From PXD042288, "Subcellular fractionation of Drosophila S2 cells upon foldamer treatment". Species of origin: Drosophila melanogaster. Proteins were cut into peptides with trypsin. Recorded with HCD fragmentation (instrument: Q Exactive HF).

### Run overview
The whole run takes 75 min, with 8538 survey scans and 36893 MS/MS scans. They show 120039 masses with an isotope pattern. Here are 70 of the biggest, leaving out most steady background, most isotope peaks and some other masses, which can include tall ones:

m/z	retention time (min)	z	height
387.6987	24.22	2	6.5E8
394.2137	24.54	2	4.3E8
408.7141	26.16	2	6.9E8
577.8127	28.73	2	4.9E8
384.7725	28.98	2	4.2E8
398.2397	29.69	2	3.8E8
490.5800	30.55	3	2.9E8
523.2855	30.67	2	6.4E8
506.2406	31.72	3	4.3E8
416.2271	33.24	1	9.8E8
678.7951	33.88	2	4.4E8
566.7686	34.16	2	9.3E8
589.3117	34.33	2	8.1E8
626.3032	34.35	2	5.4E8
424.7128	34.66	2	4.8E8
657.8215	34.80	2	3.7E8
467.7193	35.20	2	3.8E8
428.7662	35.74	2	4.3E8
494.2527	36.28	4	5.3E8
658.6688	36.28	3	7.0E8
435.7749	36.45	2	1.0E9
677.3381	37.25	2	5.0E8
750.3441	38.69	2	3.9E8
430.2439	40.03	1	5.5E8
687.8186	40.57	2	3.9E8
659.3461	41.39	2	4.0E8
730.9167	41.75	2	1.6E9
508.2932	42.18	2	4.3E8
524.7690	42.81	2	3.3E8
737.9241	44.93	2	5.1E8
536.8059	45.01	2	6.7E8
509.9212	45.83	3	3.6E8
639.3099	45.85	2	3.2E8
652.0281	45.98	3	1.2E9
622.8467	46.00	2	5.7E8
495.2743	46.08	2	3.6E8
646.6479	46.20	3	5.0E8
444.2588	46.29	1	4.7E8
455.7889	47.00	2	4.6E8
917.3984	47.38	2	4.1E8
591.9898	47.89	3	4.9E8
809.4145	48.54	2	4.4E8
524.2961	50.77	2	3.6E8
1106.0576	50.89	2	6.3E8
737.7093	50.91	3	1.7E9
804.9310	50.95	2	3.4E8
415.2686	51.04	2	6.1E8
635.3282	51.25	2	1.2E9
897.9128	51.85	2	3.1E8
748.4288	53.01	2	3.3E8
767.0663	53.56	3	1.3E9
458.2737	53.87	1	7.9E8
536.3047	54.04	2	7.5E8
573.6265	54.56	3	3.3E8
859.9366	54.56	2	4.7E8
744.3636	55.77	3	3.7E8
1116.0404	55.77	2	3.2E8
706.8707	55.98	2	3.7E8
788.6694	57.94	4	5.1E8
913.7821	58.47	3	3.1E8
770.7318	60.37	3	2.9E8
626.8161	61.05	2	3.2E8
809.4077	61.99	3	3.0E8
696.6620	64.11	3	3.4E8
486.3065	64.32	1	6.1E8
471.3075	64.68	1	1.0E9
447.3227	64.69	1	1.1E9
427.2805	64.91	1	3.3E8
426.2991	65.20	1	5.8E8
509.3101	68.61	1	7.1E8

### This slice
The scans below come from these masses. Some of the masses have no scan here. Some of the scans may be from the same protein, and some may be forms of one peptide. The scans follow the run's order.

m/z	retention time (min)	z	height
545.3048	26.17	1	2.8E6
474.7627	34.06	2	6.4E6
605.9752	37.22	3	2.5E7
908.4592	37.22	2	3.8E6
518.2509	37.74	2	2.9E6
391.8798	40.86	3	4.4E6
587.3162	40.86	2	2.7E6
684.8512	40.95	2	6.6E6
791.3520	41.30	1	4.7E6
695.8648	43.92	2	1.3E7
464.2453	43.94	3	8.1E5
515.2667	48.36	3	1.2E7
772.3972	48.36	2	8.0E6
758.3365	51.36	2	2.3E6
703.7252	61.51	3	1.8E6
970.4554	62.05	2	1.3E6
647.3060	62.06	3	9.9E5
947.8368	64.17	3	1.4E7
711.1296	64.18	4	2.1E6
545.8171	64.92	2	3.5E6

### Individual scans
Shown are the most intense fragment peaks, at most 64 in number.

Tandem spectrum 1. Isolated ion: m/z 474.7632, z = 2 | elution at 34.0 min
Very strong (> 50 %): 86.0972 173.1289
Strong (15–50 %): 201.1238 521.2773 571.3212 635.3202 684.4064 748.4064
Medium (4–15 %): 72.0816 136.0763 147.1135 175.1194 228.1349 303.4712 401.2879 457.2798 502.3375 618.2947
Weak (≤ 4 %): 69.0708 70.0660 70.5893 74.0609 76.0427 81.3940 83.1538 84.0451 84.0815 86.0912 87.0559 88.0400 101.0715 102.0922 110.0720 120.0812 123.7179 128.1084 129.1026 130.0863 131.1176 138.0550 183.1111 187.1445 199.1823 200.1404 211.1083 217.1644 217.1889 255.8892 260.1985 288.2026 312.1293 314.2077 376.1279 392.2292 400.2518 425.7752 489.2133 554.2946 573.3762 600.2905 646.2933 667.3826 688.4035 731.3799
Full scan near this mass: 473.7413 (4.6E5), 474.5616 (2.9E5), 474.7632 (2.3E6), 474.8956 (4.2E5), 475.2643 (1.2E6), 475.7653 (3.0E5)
Rank 1: SIINGGM(ox)LK, probability 0.99
Protein: GEO08380p1 (RPA3, Q9VYW3)
Marked peaks: [(84.0815, "imm. K-NH3"), (86.0972, "imm. L/I"), (87.0559, "imm. N"), (129.1026, "y1-H2O"), (130.0863, "y1-NH3"), (147.1135, "y1"), (173.1289, "a2"), (183.1111, "b2-H2O"), (200.1404, "internal IN-CO"), (201.1238, "b2"), (228.1349, "internal IN"), (260.1985, "y2"), (314.2077, "b3"), (376.1279, "internal NGGM(ox)"), (457.2798, "y5-CH4SO"), (521.2773, "y5"), (571.3212, "y6-CH4SO"), (618.2947, "y6-NH3"), (635.3202, "y6"), (684.4064, "y7-CH4SO"), (731.3799, "y7-NH3"), (748.4064, "y7")]

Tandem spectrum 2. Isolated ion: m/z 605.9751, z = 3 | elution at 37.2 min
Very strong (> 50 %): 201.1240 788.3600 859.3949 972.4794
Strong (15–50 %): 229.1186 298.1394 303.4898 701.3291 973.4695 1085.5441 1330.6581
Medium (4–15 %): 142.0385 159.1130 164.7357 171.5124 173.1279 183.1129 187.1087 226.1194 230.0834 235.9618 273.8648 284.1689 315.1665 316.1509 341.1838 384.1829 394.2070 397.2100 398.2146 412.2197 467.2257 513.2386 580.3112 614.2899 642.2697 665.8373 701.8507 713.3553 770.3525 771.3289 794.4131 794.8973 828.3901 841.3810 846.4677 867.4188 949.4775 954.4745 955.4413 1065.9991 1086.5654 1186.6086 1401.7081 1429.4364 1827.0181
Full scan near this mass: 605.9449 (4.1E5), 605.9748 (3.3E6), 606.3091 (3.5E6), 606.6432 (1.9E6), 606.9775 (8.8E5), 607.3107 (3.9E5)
Rank 1: VESVAGSTLLASSTDNHK, probability 0.99
Protein: GEO08380p1 (RPA3, Q9VYW3)
Marked peaks: [(159.1130, "internal SV-CO"), (187.1087, "internal SV"), (201.1240, "a2"), (229.1186, "b2"), (284.1689, "y2"), (298.1394, "b3-H2O"), (315.1665, "internal SVAG"), (316.1509, "b3"), (397.2100, "b4-H2O"), (398.2146, "y3"), (513.2386, "y4"), (614.2899, "y5"), (665.8373, "y13^2+"), (701.3291, "y6"), (713.3553, "b8-H2O"), (770.3525, "y7-H2O"), (771.3289, "y7-NH3"), (788.3600, "y7"), (794.4131, "y16^2+"), (841.3810, "y8-H2O"), (859.3949, "y8"), (954.4745, "y9-H2O"), (955.4413, "y9-NH3"), (972.4794, "y9"), (1085.5441, "y10"), (1186.6086, "y11"), (1330.6581, "y13"), (1401.7081, "y14")]

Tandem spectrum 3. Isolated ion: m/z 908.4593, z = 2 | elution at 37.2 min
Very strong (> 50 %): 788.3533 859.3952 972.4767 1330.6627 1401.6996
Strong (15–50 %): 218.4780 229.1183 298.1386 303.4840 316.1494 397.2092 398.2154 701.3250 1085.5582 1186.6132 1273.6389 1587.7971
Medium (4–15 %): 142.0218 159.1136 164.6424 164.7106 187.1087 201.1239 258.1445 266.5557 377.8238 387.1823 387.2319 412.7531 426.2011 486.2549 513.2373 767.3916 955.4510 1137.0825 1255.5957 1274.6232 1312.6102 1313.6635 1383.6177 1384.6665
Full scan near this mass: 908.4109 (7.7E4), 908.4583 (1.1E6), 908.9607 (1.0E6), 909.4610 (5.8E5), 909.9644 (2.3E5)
The same neutral mass as scan 2, at another charge and at about the same time. Recurring here: scan 2's y6, y7, y8, y9, y10, y11, y13 and y14.
Rank 1: VESVAGSTLLASSTDNHK, probability 0.99
Protein: GEO08380p1 (RPA3, Q9VYW3)
Marked peaks: [(159.1136, "internal SV-CO"), (187.1087, "internal SV"), (201.1239, "a2"), (229.1183, "b2"), (258.1445, "internal SVA"), (298.1386, "b3-H2O"), (316.1494, "b3"), (397.2092, "b4-H2O"), (398.2154, "y3"), (486.2549, "b5"), (513.2373, "y4"), (701.3250, "y6"), (788.3533, "y7"), (859.3952, "y8"), (955.4510, "y9-NH3"), (972.4767, "y9"), (1085.5582, "y10"), (1186.6132, "y11"), (1273.6389, "y12"), (1330.6627, "y13"), (1384.6665, "y14-NH3"), (1401.6996, "y14"), (1587.7971, "y16")]

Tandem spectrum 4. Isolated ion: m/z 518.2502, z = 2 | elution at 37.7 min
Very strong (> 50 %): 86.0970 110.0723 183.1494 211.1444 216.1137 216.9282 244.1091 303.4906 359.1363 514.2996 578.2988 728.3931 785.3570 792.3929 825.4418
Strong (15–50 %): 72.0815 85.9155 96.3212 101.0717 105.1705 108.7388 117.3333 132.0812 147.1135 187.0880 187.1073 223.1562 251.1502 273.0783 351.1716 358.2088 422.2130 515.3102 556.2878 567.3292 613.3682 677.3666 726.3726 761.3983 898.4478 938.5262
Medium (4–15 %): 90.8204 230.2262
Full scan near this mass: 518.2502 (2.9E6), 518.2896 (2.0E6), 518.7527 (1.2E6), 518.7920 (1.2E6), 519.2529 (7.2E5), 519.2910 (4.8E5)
Rank 1: GWDVGVAGM(ox)K, probability 0.99
Protein: 39 kDa FK506-binding nuclear protein (Fkbp39, P54397)
Marked peaks: [(72.0815, "imm. V"), (147.1135, "y1"), (216.1137, "a2"), (244.1091, "b2"), (351.1716, "y3"), (358.2088, "y4-CH4SO"), (359.1363, "b3"), (422.2130, "y4"), (514.2996, "y6-CH4SO"), (578.2988, "y6"), (613.3682, "y7-CH4SO"), (677.3666, "y7"), (728.3931, "y8-CH4SO"), (792.3929, "y8")]

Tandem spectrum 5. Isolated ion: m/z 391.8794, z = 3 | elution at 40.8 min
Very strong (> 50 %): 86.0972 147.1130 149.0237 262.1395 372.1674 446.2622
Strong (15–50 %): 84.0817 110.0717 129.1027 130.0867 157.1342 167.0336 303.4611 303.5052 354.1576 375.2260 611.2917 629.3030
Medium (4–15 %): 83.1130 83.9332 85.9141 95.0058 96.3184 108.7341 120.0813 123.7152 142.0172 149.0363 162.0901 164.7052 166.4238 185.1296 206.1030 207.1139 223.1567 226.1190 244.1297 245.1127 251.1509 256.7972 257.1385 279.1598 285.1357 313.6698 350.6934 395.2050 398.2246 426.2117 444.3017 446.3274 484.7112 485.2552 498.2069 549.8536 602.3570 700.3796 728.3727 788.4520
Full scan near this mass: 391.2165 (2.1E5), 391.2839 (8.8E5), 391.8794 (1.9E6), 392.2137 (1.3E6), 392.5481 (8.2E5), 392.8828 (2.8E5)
Rank 1: SFHISGVALDK, probability 0.99
Protein: 39 kDa FK506-binding nuclear protein (Fkbp39, P54397)
Marked peaks: [(84.0817, "imm. K-NH3"), (86.0972, "imm. L/I"), (110.0717, "imm. H"), (120.0813, "imm. F"), (129.1027, "y1-H2O"), (130.0867, "y1-NH3"), (147.1130, "y1"), (157.1342, "internal AL-CO"), (185.1296, "internal AL"), (207.1139, "a2"), (223.1567, "internal HI-CO"), (244.1297, "y2-H2O"), (245.1127, "y2-NH3"), (251.1509, "internal HI"), (257.1385, "internal FH-CO"), (262.1395, "y2"), (285.1357, "internal FH"), (354.1576, "b3-H2O"), (372.1674, "b3"), (375.2260, "y3"), (395.2050, "internal HISG"), (446.2622, "y4"), (485.2552, "b4"), (602.3570, "y6"), (611.2917, "b6-H2O"), (629.3030, "b6"), (700.3796, "a7"), (728.3727, "b7")]

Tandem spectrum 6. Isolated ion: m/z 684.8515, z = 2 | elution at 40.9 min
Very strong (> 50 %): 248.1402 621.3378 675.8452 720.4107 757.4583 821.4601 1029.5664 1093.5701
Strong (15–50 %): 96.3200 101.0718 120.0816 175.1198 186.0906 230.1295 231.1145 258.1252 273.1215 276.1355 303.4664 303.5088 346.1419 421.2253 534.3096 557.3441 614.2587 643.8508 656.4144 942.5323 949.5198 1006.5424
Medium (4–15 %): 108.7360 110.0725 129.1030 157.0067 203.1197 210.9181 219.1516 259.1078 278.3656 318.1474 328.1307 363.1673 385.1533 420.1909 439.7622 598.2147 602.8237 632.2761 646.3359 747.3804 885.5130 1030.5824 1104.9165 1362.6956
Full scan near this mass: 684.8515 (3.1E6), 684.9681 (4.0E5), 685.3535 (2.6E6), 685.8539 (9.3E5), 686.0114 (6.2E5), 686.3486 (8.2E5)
Rank 1: QFSGQTVSIM(ox)VR, probability 0.99
Protein: GEO08380p1 (RPA3, Q9VYW3)
Marked peaks: [(101.0718, "a1"), (120.0816, "imm. F"), (175.1198, "y1"), (248.1402, "a2"), (258.1252, "b2-H2O"), (259.1078, "b2-NH3"), (273.1215, "internal SGQ"), (276.1355, "b2"), (346.1419, "b3-NH3"), (363.1673, "b3"), (420.1909, "b4"), (421.2253, "y3"), (534.3096, "y4"), (557.3441, "y5-CH4SO"), (621.3378, "y5"), (632.2761, "b6-NH3"), (656.4144, "y6-CH4SO"), (675.8452, "p-H2O^2+"), (720.4107, "y6"), (757.4583, "y7-CH4SO"), (821.4601, "y7"), (949.5198, "y8"), (1006.5424, "y9"), (1093.5701, "y10")]

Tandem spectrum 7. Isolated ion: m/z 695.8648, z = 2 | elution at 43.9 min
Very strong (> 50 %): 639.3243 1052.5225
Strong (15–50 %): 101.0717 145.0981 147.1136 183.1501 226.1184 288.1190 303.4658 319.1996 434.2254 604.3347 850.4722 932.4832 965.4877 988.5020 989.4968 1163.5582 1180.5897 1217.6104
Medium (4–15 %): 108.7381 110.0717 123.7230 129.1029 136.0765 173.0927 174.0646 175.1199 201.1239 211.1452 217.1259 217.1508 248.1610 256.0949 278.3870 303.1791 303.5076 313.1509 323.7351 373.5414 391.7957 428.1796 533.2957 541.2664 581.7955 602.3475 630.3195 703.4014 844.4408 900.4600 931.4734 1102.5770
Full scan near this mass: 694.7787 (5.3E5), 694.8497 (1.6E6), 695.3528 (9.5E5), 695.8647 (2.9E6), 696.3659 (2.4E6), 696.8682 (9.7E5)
Rank 1: LPQSDFVAVDATK, probability 0.99
Protein: Protein OPI10 homolog (CG13926, Q9W0C7)
Marked peaks: [(101.0717, "imm. Q"), (129.1029, "y1-H2O"), (145.0981, "internal AT-CO"), (147.1136, "y1"), (173.0927, "internal AT"), (183.1501, "a2"), (211.1452, "b2"), (226.1184, "internal PQ"), (248.1610, "y2"), (288.1190, "internal DAT"), (313.1509, "internal PQS"), (319.1996, "y3"), (428.1796, "internal PQSD"), (434.2254, "y4"), (533.2957, "y5"), (541.2664, "b5"), (581.7955, "y11-H2O^2+"), (604.3347, "y6"), (630.3195, "y12-H2O^2+"), (639.3243, "y12^2+"), (703.4014, "y7"), (850.4722, "y8"), (1052.5225, "y10"), (1163.5582, "y11-NH3"), (1180.5897, "y11")]

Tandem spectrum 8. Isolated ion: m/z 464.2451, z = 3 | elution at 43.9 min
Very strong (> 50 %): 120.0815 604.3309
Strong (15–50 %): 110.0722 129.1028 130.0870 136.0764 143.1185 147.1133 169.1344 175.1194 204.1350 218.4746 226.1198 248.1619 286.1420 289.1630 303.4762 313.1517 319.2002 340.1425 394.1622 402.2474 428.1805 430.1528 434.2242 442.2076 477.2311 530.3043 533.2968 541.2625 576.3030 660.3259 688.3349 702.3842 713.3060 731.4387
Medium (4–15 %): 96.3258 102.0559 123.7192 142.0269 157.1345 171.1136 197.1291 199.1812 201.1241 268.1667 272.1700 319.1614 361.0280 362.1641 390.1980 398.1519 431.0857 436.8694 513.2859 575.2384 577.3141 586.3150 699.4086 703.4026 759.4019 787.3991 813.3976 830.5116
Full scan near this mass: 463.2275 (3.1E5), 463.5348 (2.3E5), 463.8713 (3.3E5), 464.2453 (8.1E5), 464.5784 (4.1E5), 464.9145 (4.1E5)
The same neutral mass as scan 7, in a different charge state and at about the same time. The peaks in common include scan 7's b5, y1, y2, y3, y4, y5, y6 and y7.
Rank 1: LPQSDFVAVDATK, probability 0.99
Protein: Protein OPI10 homolog (CG13926, Q9W0C7)
Marked peaks: [(120.0815, "imm. F"), (129.1028, "y1-H2O"), (130.0870, "y1-NH3"), (147.1133, "y1"), (248.1619, "y2"), (286.1420, "internal AVD"), (313.1517, "internal PQS"), (319.2002, "y3"), (428.1805, "internal PQSD"), (434.2242, "y4"), (533.2968, "y5"), (541.2625, "b5"), (586.3150, "y6-H2O"), (604.3309, "y6"), (688.3349, "b6"), (703.4026, "y7"), (759.4019, "a7"), (787.3991, "b7")]

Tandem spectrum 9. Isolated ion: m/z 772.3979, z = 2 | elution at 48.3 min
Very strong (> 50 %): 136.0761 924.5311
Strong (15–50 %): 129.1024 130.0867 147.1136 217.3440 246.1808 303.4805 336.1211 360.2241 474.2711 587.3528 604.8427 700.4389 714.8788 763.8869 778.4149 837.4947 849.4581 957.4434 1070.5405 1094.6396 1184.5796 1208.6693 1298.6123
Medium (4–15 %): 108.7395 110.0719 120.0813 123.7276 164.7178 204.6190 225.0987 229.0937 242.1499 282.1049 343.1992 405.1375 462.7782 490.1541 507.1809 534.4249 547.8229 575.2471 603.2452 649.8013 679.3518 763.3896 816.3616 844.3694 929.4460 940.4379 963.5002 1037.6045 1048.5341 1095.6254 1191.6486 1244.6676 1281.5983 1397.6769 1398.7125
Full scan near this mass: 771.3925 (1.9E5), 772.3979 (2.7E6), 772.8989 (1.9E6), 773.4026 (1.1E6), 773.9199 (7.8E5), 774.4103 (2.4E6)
Rank 1: DGYNGLSHLINNVK, probability 0.99
Protein: GEO08380p1 (RPA3, Q9VYW3)
Marked peaks: [(110.0719, "imm. H"), (129.1024, "y1-H2O"), (130.0867, "y1-NH3"), (136.0761, "imm. Y"), (147.1136, "y1"), (225.0987, "internal SH"), (229.0937, "internal NN"), (246.1808, "y2"), (336.1211, "b3"), (343.1992, "y3-NH3"), (360.2241, "y3"), (474.2711, "y4"), (490.1541, "b5-NH3"), (507.1809, "b5"), (547.8229, "y10^2+"), (587.3528, "y5"), (603.2452, "b6-NH3"), (604.8427, "y11^2+"), (649.8013, "b12^2+"), (700.4389, "y6"), (714.8788, "y13^2+"), (763.3896, "p-H2O^2+"), (763.8869, "p-NH3^2+"), (816.3616, "a8"), (837.4947, "y7"), (844.3694, "b8"), (924.5311, "y8"), (929.4460, "a9"), (957.4434, "b9"), (1037.6045, "y9"), (1070.5405, "b10"), (1094.6396, "y10"), (1184.5796, "b11"), (1191.6486, "y11-NH3"), (1208.6693, "y11"), (1281.5983, "b12-NH3"), (1298.6123, "b12"), (1397.6769, "b13")]

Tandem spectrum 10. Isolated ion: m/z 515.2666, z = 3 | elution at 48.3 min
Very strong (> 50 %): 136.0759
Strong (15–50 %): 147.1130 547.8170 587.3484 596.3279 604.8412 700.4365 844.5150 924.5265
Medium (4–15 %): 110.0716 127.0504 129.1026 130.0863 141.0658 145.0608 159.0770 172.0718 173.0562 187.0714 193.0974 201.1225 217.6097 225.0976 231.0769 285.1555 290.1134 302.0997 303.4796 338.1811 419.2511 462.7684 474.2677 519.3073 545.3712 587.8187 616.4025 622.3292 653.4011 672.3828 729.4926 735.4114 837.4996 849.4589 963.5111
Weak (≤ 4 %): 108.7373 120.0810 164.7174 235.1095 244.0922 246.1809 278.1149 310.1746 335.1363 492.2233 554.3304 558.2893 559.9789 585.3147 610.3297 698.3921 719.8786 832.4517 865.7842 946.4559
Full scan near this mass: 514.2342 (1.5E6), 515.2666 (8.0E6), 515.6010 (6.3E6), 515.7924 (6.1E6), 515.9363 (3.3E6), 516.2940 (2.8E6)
The same neutral mass as scan 9, in a different charge state and at about the same time. Shared peaks include that scan's y2, y4, y5, y6, y7, y8, y10^2+ and y11^2+.
Rank 1: DGYNGLSHLINNVK, probability 0.99
Protein: GEO08380p1 (RPA3, Q9VYW3)
Marked peaks: [(110.0716, "imm. H"), (129.1026, "y1-H2O"), (130.0863, "y1-NH3"), (136.0759, "imm. Y"), (145.0608, "a2"), (147.1130, "y1"), (172.0718, "internal NG"), (173.0562, "b2"), (201.1225, "internal LS"), (225.0976, "internal SH"), (246.1809, "y2"), (278.1149, "internal YN"), (285.1555, "internal NGL"), (335.1363, "internal GYN"), (338.1811, "internal LSH"), (419.2511, "y7^2+"), (462.7684, "y8^2+"), (474.2677, "y4"), (519.3073, "y9^2+"), (547.8170, "y10^2+"), (587.3484, "y5"), (596.3279, "y11-NH3^2+"), (604.8412, "y11^2+"), (700.4365, "y6"), (837.4996, "y7"), (924.5265, "y8")]
Probably co-isolated: GEDLATAILK (2+), giving b2 187.0714, b3 302.0997, y6 616.4025, y7 729.4926, y8 844.5150

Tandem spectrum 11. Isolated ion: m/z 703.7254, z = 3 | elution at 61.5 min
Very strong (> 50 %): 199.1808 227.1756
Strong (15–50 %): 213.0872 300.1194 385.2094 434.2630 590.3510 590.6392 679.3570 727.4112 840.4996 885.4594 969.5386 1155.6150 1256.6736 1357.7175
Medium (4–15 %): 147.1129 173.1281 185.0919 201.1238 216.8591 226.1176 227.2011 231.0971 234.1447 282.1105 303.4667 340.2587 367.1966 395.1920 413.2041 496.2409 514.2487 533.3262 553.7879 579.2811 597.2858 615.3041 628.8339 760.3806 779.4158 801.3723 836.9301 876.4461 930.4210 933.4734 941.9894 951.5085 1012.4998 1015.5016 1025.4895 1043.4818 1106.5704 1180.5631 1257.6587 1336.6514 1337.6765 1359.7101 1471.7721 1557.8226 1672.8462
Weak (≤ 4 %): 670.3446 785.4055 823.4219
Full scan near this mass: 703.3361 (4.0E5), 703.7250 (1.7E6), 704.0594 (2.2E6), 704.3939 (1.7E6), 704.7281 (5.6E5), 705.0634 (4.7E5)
Rank 1: unidentified

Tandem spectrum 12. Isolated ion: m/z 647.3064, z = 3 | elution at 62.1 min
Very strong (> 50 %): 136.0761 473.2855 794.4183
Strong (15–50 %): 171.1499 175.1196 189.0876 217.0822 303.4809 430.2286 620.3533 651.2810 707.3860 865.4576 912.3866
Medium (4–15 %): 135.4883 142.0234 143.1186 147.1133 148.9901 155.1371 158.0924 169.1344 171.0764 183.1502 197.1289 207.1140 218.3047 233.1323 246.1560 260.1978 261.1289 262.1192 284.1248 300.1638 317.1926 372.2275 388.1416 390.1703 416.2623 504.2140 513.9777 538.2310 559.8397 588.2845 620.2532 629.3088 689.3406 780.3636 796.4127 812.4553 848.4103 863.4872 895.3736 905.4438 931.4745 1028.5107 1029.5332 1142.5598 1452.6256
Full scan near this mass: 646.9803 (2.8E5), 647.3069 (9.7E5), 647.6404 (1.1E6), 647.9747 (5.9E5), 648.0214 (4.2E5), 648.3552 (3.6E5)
Rank 1: M(ox)LENFFNYASSFGVAAR, probability 0.99
Protein: Protein OPI10 homolog (CG13926, Q9W0C7)
Marked peaks: [(136.0761, "imm. Y"), (158.0924, "y1-NH3"), (175.1196, "y1"), (197.1289, "b2-CH4SO"), (233.1323, "a2"), (246.1560, "y2"), (261.1289, "b2"), (262.1192, "internal NF"), (300.1638, "y3-NH3"), (317.1926, "y3"), (390.1703, "b3"), (416.2623, "y4"), (473.2855, "y5"), (504.2140, "b4"), (538.2310, "internal ENFF"), (620.3533, "y6"), (651.2810, "b5"), (707.3860, "y7"), (794.4183, "y8"), (865.4576, "y9"), (895.3736, "b7-NH3"), (912.3866, "b7"), (1028.5107, "y10"), (1142.5598, "y11")]

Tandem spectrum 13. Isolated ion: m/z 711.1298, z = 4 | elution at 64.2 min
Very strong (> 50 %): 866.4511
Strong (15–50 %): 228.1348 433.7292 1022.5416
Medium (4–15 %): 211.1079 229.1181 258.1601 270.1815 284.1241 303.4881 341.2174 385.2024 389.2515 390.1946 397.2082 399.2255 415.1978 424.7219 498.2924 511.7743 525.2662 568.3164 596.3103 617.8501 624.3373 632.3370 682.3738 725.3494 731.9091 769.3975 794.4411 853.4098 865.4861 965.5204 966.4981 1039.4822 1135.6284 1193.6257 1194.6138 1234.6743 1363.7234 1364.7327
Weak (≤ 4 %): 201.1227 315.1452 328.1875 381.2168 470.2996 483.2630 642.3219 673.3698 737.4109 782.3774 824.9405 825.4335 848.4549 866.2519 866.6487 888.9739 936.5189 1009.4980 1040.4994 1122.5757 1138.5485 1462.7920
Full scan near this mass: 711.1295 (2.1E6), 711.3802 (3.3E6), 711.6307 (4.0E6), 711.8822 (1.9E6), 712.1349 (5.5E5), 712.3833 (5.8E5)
Rank 1: INLPGELGAAEGAWVEVIGVPHGADTLR, probability 0.99
Protein: GEO08380p1 (RPA3, Q9VYW3)
Marked peaks: [(201.1227, "internal VE-CO"), (211.1079, "b2-NH3"), (228.1348, "b2"), (229.1181, "internal VE"), (270.1815, "internal VIG"), (284.1241, "internal PGE"), (315.1452, "internal GAW"), (328.1875, "internal VEV"), (341.2174, "b3"), (385.2024, "y7^2+"), (389.2515, "y3"), (397.2082, "internal LPGE"), (399.2255, "internal EVIG"), (415.1978, "internal WVE"), (424.7219, "y8-H2O^2+"), (433.7292, "y8^2+"), (483.2630, "y9^2+"), (511.7743, "y10^2+"), (525.2662, "internal PGELGA"), (568.3164, "y11^2+"), (617.8501, "y12^2+"), (624.3373, "b6"), (632.3370, "y6"), (673.3698, "y13-H2O^2+"), (682.3738, "y13^2+"), (731.9091, "y14^2+"), (769.3975, "y7"), (794.4411, "b8"), (824.9405, "y15^2+"), (848.4549, "b9-NH3"), (865.4861, "b9"), (866.4511, "y8"), (888.9739, "y17^2+"), (936.5189, "b10"), (965.5204, "y9"), (1022.5416, "y10"), (1122.5757, "b12"), (1135.6284, "y11"), (1193.6257, "b13"), (1363.7234, "y13"), (1364.7327, "y13 13C"), (1462.7920, "y14")]

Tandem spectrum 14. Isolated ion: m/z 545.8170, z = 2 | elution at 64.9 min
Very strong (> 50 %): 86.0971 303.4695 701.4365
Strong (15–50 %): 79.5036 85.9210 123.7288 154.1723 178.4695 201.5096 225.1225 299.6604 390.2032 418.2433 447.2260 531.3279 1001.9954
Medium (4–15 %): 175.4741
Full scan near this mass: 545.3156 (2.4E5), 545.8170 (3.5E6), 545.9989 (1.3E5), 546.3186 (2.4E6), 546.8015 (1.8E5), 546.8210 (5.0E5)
Rank 1: (ac)-SLFGLIVSGR, probability 0.90
Protein: Protein OPI10 homolog (CG13926, Q9W0C7)
Marked peaks: [(86.0971, "imm. L/I"), (225.1225, "b2-H2O"), (390.2032, "b3"), (418.2433, "y4"), (447.2260, "b4"), (531.3279, "y5"), (701.4365, "y7")]

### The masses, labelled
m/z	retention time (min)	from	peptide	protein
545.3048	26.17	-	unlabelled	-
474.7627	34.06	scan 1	SIINGGM(ox)LK	RPA3
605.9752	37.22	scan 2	VESVAGSTLLASSTDNHK	RPA3
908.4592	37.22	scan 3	VESVAGSTLLASSTDNHK	RPA3
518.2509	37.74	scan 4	GWDVGVAGM(ox)K	Fkbp39
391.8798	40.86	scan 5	SFHISGVALDK	Fkbp39
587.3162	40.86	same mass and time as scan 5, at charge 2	SFHISGVALDK	Fkbp39
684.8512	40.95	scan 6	QFSGQTVSIM(ox)VR	RPA3
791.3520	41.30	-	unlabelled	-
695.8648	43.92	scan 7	LPQSDFVAVDATK	CG13926
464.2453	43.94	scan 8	LPQSDFVAVDATK	CG13926
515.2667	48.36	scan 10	DGYNGLSHLINNVK	RPA3
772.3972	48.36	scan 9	DGYNGLSHLINNVK	RPA3
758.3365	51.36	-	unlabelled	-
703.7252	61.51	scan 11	unlabelled	-
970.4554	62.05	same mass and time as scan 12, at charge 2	M(ox)LENFFNYASSFGVAAR	CG13926
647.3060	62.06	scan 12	M(ox)LENFFNYASSFGVAAR	CG13926
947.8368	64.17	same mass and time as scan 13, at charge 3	INLPGELGAAEGAWVEVIGVPHGADTLR	RPA3
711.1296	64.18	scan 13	INLPGELGAAEGAWVEVIGVPHGADTLR	RPA3
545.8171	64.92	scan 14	(ac)-SLFGLIVSGR	CG13926

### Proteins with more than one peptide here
- Scans 1, 2, 3, 6, 9, 10 and 13: 5 peptides of GEO08380p1 (RPA3, Q9VYW3). These scans cover residues 8-46, 49-76 and 93-106 of its 112 residues.
- Scans 4 and 5: 2 peptides of 39 kDa FK506-binding nuclear protein (Fkbp39, P54397). These scans cover residues 22-32 and 308-317 of its 357 residues.
- Scans 7, 8, 12 and 14: 3 peptides of Protein OPI10 homolog (CG13926, Q9W0C7). These scans cover residues 2-24 and 145-161 of its 197 residues.